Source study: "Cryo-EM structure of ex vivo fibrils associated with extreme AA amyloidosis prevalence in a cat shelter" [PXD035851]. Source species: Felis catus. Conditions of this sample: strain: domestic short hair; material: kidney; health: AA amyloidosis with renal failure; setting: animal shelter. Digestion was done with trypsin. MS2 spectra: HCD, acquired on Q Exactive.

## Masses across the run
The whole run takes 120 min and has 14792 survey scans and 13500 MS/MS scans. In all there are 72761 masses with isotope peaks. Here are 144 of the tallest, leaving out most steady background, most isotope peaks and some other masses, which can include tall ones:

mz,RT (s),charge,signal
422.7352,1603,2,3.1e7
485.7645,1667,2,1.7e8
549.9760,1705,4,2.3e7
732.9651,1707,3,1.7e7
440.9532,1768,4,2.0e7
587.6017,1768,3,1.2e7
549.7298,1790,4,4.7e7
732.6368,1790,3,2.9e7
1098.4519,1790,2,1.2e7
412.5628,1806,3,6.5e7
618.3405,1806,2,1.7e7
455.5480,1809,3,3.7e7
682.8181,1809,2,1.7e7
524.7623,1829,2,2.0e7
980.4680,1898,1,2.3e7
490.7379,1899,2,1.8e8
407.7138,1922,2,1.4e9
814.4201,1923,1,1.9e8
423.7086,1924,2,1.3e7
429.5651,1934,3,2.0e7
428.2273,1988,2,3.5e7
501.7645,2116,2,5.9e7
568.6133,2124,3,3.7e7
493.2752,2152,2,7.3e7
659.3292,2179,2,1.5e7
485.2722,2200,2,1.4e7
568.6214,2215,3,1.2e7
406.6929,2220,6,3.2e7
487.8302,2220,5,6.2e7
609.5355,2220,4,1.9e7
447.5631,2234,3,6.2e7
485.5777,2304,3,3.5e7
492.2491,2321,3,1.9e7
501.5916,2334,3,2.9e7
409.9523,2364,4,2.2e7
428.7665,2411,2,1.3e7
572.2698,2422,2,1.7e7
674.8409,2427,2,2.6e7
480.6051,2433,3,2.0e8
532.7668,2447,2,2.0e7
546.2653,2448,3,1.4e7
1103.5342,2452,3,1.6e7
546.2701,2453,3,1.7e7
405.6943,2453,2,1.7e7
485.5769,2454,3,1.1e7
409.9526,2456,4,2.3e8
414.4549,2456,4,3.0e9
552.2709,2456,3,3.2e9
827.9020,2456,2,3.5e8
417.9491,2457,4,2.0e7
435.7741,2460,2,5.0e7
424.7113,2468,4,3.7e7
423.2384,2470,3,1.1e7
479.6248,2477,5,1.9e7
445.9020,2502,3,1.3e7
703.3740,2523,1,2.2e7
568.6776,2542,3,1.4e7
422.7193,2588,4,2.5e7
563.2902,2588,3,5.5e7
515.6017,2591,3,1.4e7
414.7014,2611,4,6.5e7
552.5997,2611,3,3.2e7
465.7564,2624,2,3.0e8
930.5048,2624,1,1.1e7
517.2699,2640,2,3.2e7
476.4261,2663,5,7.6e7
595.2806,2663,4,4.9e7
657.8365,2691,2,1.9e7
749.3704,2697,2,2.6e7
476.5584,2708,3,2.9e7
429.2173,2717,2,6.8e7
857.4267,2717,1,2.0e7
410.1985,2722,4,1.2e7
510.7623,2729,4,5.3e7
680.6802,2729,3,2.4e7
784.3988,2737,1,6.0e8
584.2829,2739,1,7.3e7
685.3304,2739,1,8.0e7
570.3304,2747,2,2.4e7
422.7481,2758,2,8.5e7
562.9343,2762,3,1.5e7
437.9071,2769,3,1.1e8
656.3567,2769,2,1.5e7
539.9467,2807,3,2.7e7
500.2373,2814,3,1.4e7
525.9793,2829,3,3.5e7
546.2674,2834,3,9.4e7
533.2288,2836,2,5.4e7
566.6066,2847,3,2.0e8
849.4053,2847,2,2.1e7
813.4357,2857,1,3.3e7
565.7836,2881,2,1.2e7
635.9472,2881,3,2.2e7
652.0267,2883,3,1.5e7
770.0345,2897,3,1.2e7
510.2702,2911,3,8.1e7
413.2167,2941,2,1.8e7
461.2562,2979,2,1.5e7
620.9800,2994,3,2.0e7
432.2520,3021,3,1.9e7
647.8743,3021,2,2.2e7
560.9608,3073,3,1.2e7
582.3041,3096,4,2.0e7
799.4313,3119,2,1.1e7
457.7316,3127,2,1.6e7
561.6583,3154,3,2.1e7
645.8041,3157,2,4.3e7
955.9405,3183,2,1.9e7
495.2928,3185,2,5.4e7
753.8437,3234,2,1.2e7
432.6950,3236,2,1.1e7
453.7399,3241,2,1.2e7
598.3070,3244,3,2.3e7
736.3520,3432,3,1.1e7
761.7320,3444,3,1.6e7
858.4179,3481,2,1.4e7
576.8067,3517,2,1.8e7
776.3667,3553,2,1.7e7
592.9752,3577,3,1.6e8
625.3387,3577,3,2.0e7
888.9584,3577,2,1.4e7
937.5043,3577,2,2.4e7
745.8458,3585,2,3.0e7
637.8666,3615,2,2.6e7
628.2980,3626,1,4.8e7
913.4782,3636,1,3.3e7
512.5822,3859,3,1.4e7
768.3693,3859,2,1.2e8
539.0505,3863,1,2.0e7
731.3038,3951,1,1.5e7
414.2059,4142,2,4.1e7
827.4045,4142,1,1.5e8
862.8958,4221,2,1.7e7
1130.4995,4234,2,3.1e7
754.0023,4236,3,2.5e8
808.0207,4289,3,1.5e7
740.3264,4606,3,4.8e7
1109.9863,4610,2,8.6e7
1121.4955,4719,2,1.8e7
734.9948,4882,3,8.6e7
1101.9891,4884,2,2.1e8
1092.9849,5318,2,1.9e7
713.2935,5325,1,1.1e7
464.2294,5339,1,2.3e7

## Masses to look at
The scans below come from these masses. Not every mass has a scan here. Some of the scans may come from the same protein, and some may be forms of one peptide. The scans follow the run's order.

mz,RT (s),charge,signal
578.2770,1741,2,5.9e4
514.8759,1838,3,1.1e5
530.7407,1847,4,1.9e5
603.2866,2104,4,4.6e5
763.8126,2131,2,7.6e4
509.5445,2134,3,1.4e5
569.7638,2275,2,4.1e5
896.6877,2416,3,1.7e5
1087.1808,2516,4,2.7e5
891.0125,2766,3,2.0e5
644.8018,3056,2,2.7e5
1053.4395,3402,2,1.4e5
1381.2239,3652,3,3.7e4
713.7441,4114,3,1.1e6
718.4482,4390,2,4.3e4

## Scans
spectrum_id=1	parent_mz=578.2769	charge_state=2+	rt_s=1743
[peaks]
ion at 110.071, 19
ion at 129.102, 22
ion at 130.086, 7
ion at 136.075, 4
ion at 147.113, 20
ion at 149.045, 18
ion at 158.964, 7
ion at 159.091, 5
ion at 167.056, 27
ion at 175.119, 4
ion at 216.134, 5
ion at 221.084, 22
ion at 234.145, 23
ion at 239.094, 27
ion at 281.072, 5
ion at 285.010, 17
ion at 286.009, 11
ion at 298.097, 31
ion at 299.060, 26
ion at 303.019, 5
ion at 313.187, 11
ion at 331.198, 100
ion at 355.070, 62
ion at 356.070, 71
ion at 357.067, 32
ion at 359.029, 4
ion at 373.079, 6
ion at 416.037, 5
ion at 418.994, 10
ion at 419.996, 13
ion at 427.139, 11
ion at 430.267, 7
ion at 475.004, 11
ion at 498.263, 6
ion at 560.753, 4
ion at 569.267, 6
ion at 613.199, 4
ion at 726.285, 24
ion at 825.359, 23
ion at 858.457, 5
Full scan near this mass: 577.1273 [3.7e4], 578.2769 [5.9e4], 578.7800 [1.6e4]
Proposed peptide: C[+57.0215]HEEGLVPSK 0.99
Protein: Laminin subunit beta 2 (LAMB2, A0ABI8ASV9)
Peak labels: {"H immonium": 110.071, "y1-H2O": 129.102, "y1-NH3": 130.086, "y1": 147.113, "y2-H2O": 216.134, "y2": 234.145, "b2": 298.097, "y3-H2O": 313.187, "y3": 331.198, "b3": 427.139, "y4": 430.267, "y9²⁺": 498.263, "prec-H2O²⁺": 569.267, "b5": 613.199, "b6": 726.285, "b7": 825.359, "y8": 858.457}

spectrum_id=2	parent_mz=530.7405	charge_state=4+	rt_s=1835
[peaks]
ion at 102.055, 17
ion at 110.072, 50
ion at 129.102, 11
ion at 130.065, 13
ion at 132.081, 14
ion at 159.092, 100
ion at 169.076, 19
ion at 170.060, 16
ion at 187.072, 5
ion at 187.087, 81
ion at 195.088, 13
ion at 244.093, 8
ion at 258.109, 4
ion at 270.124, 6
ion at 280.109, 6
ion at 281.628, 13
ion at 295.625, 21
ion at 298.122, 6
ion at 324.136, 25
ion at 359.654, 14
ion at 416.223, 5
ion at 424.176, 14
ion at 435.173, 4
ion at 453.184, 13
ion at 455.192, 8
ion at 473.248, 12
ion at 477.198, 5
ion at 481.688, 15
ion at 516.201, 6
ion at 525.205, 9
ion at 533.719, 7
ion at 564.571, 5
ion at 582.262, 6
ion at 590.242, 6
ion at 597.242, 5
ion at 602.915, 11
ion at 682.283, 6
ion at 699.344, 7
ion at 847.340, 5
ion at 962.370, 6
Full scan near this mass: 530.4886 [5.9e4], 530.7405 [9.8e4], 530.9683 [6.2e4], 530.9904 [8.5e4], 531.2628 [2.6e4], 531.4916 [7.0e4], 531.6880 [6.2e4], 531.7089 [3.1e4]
Proposed peptide: LPHGGQC[+57.0215]RPC[+57.0215]PC[+57.0215]PEGPGSR at M+1 0.60
Protein: Laminin subunit beta 2 (LAMB2, A0ABI8ASV9), if the peptide is right
Peak labels: {"E immonium": 102.055, "H immonium": 110.072, "y4": 416.223, "y5": 473.248, "b10²⁺": 582.262, "y7": 699.344}

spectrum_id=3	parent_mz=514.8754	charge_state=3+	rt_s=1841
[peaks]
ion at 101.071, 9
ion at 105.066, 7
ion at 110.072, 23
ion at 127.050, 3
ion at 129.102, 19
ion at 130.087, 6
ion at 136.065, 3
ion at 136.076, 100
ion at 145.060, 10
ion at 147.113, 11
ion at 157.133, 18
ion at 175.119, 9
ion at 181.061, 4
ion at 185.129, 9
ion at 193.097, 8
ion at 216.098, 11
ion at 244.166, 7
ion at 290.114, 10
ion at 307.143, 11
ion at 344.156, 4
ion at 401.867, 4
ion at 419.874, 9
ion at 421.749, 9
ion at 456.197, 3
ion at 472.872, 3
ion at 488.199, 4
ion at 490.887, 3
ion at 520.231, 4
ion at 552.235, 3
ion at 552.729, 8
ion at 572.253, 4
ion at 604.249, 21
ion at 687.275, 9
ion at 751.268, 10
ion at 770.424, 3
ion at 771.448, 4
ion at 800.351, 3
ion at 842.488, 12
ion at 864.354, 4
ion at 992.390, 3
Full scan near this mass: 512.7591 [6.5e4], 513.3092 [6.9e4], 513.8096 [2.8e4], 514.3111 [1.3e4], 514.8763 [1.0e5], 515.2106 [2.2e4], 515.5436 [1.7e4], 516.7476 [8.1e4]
Proposed peptide: DGYSQQIM[+15.9949]C[+57.0215]HC[+57.0215]K 0.90
Protein: Laminin subunit beta 2 (LAMB2, A0ABI8ASV9)
Peak labels: {"Q immonium": 101.071, "H immonium": 110.072, "y1-H2O": 129.102, "y1-NH3": 130.087, "Y immonium": 136.076, "a2": 145.060, "y1": 147.113, "int SQ": 216.098, "y2-NH3": 290.114, "y2": 307.143, "int SQQ": 344.156, "y7-NH3²⁺": 488.199, "y9-CH4SO²⁺": 572.253, "y9²⁺": 604.249, "y5-CH4SO": 687.275, "y5": 751.268, "y6-CH4SO": 800.351, "y6": 864.354}

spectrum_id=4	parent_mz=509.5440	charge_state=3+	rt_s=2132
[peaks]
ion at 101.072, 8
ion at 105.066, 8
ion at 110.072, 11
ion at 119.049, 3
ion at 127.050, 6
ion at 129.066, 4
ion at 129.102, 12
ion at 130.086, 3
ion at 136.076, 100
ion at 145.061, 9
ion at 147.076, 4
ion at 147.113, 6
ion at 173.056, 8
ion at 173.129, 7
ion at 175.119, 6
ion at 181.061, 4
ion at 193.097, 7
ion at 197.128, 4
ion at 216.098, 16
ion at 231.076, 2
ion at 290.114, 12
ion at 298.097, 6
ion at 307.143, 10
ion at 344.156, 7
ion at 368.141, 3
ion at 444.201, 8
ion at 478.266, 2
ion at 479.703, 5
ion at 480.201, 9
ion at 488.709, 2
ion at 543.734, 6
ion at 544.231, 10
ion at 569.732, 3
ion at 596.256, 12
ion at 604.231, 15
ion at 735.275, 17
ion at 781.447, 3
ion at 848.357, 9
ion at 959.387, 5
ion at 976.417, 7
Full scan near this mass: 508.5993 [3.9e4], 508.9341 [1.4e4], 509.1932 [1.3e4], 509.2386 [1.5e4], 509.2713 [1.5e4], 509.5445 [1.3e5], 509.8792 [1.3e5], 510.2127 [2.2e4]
Against scan 3, this peptide measures about 15.99 Da lighter. Recurring here: scan 3's y1 and y2. Moved by the same mass, divided by the ion's charge: scan 3's y5 to 735.275, y6 to 848.357, y9²⁺ to 596.256.
Proposed peptide: DGYSQQIMC[+57.0215]HC[+57.0215]K 0.99
Protein: Laminin subunit beta 2 (LAMB2, A0ABI8ASV9)
Peak labels: {"Q immonium": 101.072, "H immonium": 110.072, "y1-H2O": 129.102, "y1-NH3": 130.086, "Y immonium": 136.076, "a2": 145.061, "y1": 147.113, "b2": 173.056, "int SQ": 216.098, "y2-NH3": 290.114, "int C[+57.0215]H": 298.097, "y2": 307.143, "int SQQ": 344.156, "y5²⁺": 368.141, "y3": 444.201, "y7-NH3²⁺": 480.201, "y7²⁺": 488.709, "y8-NH3²⁺": 544.231, "y9²⁺": 596.256, "y4": 604.231, "y5": 735.275, "y6": 848.357, "y7-NH3": 959.387, "y7": 976.417}

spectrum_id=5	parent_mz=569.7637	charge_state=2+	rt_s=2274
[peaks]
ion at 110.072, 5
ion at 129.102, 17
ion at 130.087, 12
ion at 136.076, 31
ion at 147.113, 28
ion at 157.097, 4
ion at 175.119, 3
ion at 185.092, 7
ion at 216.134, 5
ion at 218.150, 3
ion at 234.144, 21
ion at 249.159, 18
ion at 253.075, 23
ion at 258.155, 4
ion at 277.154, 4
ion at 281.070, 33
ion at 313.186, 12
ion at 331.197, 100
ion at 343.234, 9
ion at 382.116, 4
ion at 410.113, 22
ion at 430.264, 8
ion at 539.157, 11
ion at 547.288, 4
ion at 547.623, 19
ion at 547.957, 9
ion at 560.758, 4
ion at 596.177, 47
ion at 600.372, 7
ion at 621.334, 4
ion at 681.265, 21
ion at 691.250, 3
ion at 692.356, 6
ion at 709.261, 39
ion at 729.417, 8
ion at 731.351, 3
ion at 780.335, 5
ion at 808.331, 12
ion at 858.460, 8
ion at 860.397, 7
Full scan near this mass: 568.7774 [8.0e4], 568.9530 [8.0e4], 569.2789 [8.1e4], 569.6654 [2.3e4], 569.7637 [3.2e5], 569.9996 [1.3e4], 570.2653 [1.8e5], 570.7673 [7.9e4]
Against scan 1, the neutral mass is about 17.03 Da lighter. The peaks in common include that scan's y1, y2, y3, y4 and y8. Moved by the same mass: scan 1's b2 to 281.070, b3 to 410.113, b5 to 596.177, b6 to 709.261, b7 to 808.331.
Proposed peptide: C[+39.9949]HEEGLVPSK 0.75
Protein: Laminin subunit beta 2 (LAMB2, A0ABI8ASV9), if the peptide is right
Peak labels: {"H immonium": 110.072, "y1-H2O": 129.102, "y1-NH3": 130.087, "y1": 147.113, "int PS-CO": 157.097, "int PS": 185.092, "y2-H2O": 216.134, "y2": 234.144, "a2": 253.075, "b2": 281.070, "y3-H2O": 313.186, "y3": 331.197, "a3": 382.116, "b3": 410.113, "y4": 430.264, "b4": 539.157, "prec-H2O²⁺": 560.758, "b5": 596.177, "y6": 600.372, "a6": 681.265, "b6-H2O": 691.250, "b6": 709.261, "y7": 729.417, "a7": 780.335, "b7": 808.331, "y8": 858.460}

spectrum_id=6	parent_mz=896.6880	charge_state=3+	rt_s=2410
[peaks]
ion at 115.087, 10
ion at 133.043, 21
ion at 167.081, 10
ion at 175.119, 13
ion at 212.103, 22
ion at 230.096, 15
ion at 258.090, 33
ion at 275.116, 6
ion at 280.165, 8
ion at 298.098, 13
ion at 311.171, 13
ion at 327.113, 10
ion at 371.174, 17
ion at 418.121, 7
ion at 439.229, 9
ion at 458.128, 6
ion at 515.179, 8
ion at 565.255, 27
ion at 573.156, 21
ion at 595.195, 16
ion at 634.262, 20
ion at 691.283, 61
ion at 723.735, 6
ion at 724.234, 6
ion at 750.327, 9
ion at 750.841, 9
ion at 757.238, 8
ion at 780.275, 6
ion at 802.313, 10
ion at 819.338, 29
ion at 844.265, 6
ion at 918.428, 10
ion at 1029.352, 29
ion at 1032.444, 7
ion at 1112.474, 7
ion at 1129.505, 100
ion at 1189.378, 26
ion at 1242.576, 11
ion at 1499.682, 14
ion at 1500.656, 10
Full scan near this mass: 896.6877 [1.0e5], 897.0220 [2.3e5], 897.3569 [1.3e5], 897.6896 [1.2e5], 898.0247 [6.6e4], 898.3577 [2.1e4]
Proposed peptide: C[+57.0215]HC[+57.0215]DPSSGQC[+57.0215]PC[+57.0215]LPNVQGPSC[+57.0215]DR 0.99
Protein: Laminin subunit beta 2 (LAMB2, A0ABI8ASV9)
Peak labels: {"a1": 133.043, "y1": 175.119, "int PN": 212.103, "int C[+57.0215]P-CO": 230.096, "int C[+57.0215]P": 258.090, "b2": 298.098, "int PNV": 311.171, "int PC[+57.0215]L": 371.174, "int C[+57.0215]PC[+57.0215]": 418.121, "int PNVQ": 439.229, "b3": 458.128, "b9²⁺": 515.179, "y10²⁺": 565.255, "b4": 573.156, "b10²⁺": 595.195, "y5": 634.262, "y6": 691.283, "b12²⁺": 723.735, "b12²⁺ 13C": 724.234, "b6": 757.238, "b13²⁺": 780.275, "y7-NH3": 802.313, "y7": 819.338, "b7": 844.265, "b9": 1029.352, "y9": 1032.444, "y10-NH3": 1112.474, "y10": 1129.505, "b10": 1189.378, "y11": 1242.576, "y13": 1499.682}

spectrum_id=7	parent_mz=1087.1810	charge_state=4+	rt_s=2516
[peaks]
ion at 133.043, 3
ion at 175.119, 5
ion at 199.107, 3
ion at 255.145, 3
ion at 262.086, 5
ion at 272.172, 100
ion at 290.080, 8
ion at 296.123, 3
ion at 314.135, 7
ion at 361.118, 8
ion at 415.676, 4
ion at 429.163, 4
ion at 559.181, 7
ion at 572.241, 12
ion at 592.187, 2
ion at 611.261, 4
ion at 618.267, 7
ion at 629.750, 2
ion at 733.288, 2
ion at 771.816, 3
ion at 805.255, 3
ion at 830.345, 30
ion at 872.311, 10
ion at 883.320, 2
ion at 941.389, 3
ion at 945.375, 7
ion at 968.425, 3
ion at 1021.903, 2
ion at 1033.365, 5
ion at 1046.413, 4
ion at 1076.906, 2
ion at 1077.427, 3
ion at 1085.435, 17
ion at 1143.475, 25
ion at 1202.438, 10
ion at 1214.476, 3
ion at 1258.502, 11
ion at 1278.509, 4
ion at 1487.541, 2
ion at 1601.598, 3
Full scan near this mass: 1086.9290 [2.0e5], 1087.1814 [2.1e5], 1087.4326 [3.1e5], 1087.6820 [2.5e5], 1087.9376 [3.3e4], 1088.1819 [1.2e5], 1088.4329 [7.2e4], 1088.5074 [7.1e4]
Proposed peptide: C[+57.0215]EAC[+57.0215]APGHFGDPSRPGGQC[+57.0215]QPC[+57.0215]EC[+57.0215]SGNIDPTDPDAC[+57.0215]DPR at M+1 0.95
Protein: Laminin subunit beta 2 (LAMB2, A0ABI8ASV9)
Peak labels: {"a1": 133.043, "y1": 175.119, "int PT": 199.107, "y2-NH3": 255.145, "a2": 262.086, "y2": 272.172, "b2": 290.080, "int DPT-H2O": 296.123, "int DPT": 314.135, "b3": 361.118, "y7²⁺": 415.676, "int DPTD": 429.163, "int PDAC[+57.0215]D": 559.181, "y10²⁺": 572.241, "b5": 592.187, "int PGHFGD": 611.261, "y5": 618.267, "y11²⁺": 629.750, "y6": 733.288, "b14²⁺": 771.816, "y7": 830.345, "b8": 883.320, "b18²⁺": 941.389, "y8": 945.375, "y9": 1046.413, "b20²⁺": 1085.435, "y10": 1143.475, "b11": 1202.438, "y11": 1258.502, "b23²⁺": 1278.509}

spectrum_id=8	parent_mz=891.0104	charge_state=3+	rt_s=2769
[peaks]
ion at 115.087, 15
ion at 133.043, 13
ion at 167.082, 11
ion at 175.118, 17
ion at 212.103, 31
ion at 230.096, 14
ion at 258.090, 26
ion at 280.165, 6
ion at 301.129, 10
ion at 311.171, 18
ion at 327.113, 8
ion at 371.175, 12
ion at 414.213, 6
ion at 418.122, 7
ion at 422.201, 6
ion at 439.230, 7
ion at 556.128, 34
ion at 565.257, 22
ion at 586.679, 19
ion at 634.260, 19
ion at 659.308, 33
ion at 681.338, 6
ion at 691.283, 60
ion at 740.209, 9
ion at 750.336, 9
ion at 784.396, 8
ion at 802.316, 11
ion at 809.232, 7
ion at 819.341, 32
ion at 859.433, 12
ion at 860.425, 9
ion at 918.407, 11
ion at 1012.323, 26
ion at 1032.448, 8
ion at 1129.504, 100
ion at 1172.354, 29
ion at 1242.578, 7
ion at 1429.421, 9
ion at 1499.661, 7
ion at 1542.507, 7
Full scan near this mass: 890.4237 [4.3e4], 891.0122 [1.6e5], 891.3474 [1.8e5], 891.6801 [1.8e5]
Relative to scan 6, this peptide measures about 17.03 Da lighter. Shared peaks include scan 6's y5, y6, y7, y9, y10, y10²⁺, y11 and y13. Shifted by that mass, divided by the ion's charge: scan 6's b4 to 556.128, b6 to 740.209, b9 to 1012.323, b10 to 1172.354, b10²⁺ to 586.679.
Proposed peptide: C[+39.9949]HC[+57.0215]DPSSGQC[+57.0215]PC[+57.0215]LPNVQGPSC[+57.0215]DR 0.70
Protein: Laminin subunit beta 2 (LAMB2, A0ABI8ASV9), if the peptide is right
Peak labels: {"C(cam) immonium": 133.043, "y1": 175.118, "int PN": 212.103, "int C[+57.0215]P-CO": 230.096, "int C[+57.0215]P": 258.090, "int PNV": 311.171, "int PC[+57.0215]L": 371.175, "int C[+57.0215]PC[+57.0215]": 418.122, "int PNVQ": 439.230, "b4": 556.128, "y10²⁺": 565.257, "b10²⁺": 586.679, "y5": 634.260, "int PC[+57.0215]LPNV": 681.338, "y6": 691.283, "b6": 740.209, "y13²⁺": 750.336, "y7-NH3": 802.316, "b7-H2O": 809.232, "y7": 819.341, "y8": 918.407, "b9": 1012.323, "y9": 1032.448, "y10": 1129.504, "b10": 1172.354, "y11": 1242.578, "b12": 1429.421, "y13": 1499.661, "b13": 1542.507}

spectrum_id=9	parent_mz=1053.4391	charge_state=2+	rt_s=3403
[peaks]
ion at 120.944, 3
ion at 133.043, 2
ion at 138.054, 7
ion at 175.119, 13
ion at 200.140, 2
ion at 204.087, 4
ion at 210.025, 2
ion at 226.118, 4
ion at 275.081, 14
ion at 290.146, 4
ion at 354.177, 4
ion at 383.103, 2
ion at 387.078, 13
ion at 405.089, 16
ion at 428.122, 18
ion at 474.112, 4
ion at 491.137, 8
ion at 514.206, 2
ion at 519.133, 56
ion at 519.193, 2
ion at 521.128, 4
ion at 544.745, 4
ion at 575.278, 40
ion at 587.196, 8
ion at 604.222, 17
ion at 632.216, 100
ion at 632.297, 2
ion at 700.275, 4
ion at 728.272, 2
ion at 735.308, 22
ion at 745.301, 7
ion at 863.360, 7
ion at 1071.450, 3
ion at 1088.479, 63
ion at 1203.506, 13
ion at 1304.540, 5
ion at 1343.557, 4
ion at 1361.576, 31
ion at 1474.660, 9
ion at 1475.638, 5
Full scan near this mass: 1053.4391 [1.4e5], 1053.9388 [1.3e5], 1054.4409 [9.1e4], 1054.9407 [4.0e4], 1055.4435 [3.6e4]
Proposed peptide: C[+39.9949]TC[+57.0215]NLLGTDPQQC[+57.0215]PSTDR 0.75
Protein: Laminin subunit beta 2 (LAMB2, A0ABI8ASV9), if the peptide is right
Peak labels: {"C(cam) immonium": 133.043, "y1": 175.119, "int PQ": 226.118, "int C[+57.0215]N": 275.081, "y2": 290.146, "int PQQ": 354.177, "b3-H2O": 387.078, "b3": 405.089, "a4": 491.137, "int PQQC[+57.0215]": 514.206, "b4": 519.133, "y9²⁺": 544.745, "y5": 575.278, "a5": 604.222, "b5": 632.216, "b6-NH3": 728.272, "y6": 735.308, "b6": 745.301, "y7": 863.360, "y9-NH3": 1071.450, "y9": 1088.479, "y10": 1203.506, "y12-H2O": 1343.557, "y12": 1361.576, "y13": 1474.660}

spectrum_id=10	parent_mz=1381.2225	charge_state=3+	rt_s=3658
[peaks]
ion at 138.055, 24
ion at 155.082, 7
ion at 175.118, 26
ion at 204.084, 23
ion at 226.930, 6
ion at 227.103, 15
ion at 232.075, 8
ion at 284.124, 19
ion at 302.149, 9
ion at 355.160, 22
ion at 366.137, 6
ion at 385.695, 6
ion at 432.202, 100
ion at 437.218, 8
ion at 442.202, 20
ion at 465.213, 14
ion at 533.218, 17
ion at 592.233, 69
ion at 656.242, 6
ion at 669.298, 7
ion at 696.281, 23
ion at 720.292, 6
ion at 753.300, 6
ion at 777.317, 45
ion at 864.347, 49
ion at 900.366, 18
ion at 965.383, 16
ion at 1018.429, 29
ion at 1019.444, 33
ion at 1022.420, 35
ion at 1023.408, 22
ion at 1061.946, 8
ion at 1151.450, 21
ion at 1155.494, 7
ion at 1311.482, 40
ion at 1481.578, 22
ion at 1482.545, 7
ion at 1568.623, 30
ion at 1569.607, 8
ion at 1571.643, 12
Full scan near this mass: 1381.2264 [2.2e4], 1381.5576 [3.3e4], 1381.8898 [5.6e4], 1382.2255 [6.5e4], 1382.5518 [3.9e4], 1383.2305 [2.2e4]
Proposed peptide: C[+57.0215]APGFYGFGPTGC[+57.0215]QAC[+57.0215]QC[+57.0215]SPEGALSGLC[+57.0215]EGTSGQC[+57.0215]PC[+57.0215]R 0.99
Protein: Laminin subunit beta 2 (LAMB2, A0ABI8ASV9)
Peak labels: {"int PG": 155.082, "y1": 175.118, "a2": 204.084, "int PE": 227.103, "b2": 232.075, "int PEG": 284.124, "int PGF": 302.149, "int PEGA": 355.160, "y3": 432.202, "int PGFY": 465.213, "b5": 533.218, "y4": 592.233, "y11²⁺": 656.242, "int PGFYGF": 669.298, "b6": 696.281, "y5": 720.292, "b7": 753.300, "y6": 777.317, "y7": 864.347, "b8": 900.366, "y8": 965.383, "y19²⁺": 1018.429, "y9": 1022.420, "y20²⁺": 1061.946, "y10": 1151.450, "b11": 1155.494, "y11": 1311.482, "y13": 1481.578, "y14": 1568.623, "b15": 1571.643}

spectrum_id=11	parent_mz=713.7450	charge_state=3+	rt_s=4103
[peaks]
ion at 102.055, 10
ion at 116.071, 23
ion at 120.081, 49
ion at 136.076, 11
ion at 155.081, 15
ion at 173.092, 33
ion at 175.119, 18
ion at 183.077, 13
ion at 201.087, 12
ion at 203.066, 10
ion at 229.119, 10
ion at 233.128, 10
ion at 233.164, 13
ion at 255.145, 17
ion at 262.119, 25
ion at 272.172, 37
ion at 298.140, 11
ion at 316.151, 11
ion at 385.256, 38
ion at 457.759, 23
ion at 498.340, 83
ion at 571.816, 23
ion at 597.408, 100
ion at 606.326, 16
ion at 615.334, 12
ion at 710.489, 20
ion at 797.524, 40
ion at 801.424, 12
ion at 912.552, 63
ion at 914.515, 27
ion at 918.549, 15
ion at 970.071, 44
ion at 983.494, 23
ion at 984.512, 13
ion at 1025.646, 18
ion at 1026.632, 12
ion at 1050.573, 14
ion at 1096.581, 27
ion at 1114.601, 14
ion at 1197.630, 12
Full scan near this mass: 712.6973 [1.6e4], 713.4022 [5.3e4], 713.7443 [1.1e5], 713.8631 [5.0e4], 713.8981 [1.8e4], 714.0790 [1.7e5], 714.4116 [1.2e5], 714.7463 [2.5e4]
Proposed peptide: EAPYSRPSLLIDSLVLLPR 0.99
Protein: Laminin subunit beta 2 (LAMB2, A0ABI8ASV9)
Peak labels: {"a1": 102.055, "Y immonium": 136.076, "a2": 173.092, "y1": 175.119, "b2-H2O": 183.077, "b2": 201.087, "int DS": 203.066, "int ID": 229.119, "y2-NH3": 255.145, "y2": 272.172, "b3": 298.140, "int IDS": 316.151, "y3": 385.256, "y4": 498.340, "y5": 597.408, "y6": 710.489, "y7": 797.524, "y8": 912.552, "y17²⁺": 970.071, "b9-H2O": 983.494, "b10-H2O": 1096.581}

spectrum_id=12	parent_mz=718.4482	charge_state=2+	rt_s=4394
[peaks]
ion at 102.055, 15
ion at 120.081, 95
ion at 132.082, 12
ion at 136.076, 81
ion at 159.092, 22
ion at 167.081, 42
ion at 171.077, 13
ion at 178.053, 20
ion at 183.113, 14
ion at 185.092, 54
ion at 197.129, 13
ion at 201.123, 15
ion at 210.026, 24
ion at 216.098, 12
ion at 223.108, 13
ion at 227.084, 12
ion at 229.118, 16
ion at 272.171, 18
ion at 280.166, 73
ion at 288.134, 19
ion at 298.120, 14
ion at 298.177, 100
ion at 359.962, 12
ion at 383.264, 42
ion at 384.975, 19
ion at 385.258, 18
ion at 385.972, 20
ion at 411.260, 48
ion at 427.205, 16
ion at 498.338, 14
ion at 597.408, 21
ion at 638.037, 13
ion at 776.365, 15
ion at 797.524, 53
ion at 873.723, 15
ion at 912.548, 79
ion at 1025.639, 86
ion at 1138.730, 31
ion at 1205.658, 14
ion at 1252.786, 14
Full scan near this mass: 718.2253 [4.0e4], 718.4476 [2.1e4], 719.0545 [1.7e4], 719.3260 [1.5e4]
Against scan 11, this peptide measures about 703.33 Da lighter. Recurring here: that scan's y2, y3, y4, y5, y7 and y8.
Proposed peptide: PSLLIDSLVLLPR 0.99
Protein: Laminin subunit beta 2 (LAMB2, A0ABI8ASV9)
Peak labels: {"b2-H2O": 167.081, "int SL-H2O": 183.113, "b2": 185.092, "int SL": 201.123, "int ID": 229.118, "y2": 272.171, "b3-H2O": 280.166, "b3": 298.177, "a4": 383.264, "y3": 385.258, "b4": 411.260, "y4": 498.338, "y5": 597.408, "y7": 797.524, "y8": 912.548, "y9": 1025.639, "y10": 1138.730}

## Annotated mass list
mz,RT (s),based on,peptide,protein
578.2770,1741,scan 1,C[+57.0215]HEEGLVPSK,LAMB2
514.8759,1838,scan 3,DGYSQQIM[+15.9949]C[+57.0215]HC[+57.0215]K,LAMB2
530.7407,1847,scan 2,LPHGGQC[+57.0215]RPC[+57.0215]PC[+57.0215]PEGPGSR at M+1 (uncertain),"LAMB2, if the peptide is right"
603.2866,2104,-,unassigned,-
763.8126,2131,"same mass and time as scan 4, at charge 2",DGYSQQIMC[+57.0215]HC[+57.0215]K,LAMB2
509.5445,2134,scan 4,DGYSQQIMC[+57.0215]HC[+57.0215]K,LAMB2
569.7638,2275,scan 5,C[+39.9949]HEEGLVPSK (uncertain),"LAMB2, if the peptide is right"
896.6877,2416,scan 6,C[+57.0215]HC[+57.0215]DPSSGQC[+57.0215]PC[+57.0215]LPNVQGPSC[+57.0215]DR,LAMB2
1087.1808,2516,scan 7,C[+57.0215]EAC[+57.0215]APGHFGDPSRPGGQC[+57.0215]QPC[+57.0215]EC[+57.0215]SGNIDPTDPDAC[+57.0215]DPR at M+1,LAMB2
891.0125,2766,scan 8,C[+39.9949]HC[+57.0215]DPSSGQC[+57.0215]PC[+57.0215]LPNVQGPSC[+57.0215]DR (uncertain),"LAMB2, if the peptide is right"
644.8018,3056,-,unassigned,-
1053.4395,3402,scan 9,C[+39.9949]TC[+57.0215]NLLGTDPQQC[+57.0215]PSTDR (uncertain),"LAMB2, if the peptide is right"
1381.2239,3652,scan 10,C[+57.0215]APGFYGFGPTGC[+57.0215]QAC[+57.0215]QC[+57.0215]SPEGALSGLC[+57.0215]EGTSGQC[+57.0215]PC[+57.0215]R,LAMB2
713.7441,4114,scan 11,EAPYSRPSLLIDSLVLLPR,LAMB2
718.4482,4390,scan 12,PSLLIDSLVLLPR,LAMB2

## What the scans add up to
- Scans 1, 3, 4, 6, 7, 10, 11 and 12: 7 peptides of Laminin subunit beta 2 (LAMB2, A0ABI8ASV9). These scans cover residues 708-726, 752-761, 819-856, 949-960, 968-1006 and 1059-1081 of its 1801 residues. Scans 2, 5, 8 and 9 may belong here too.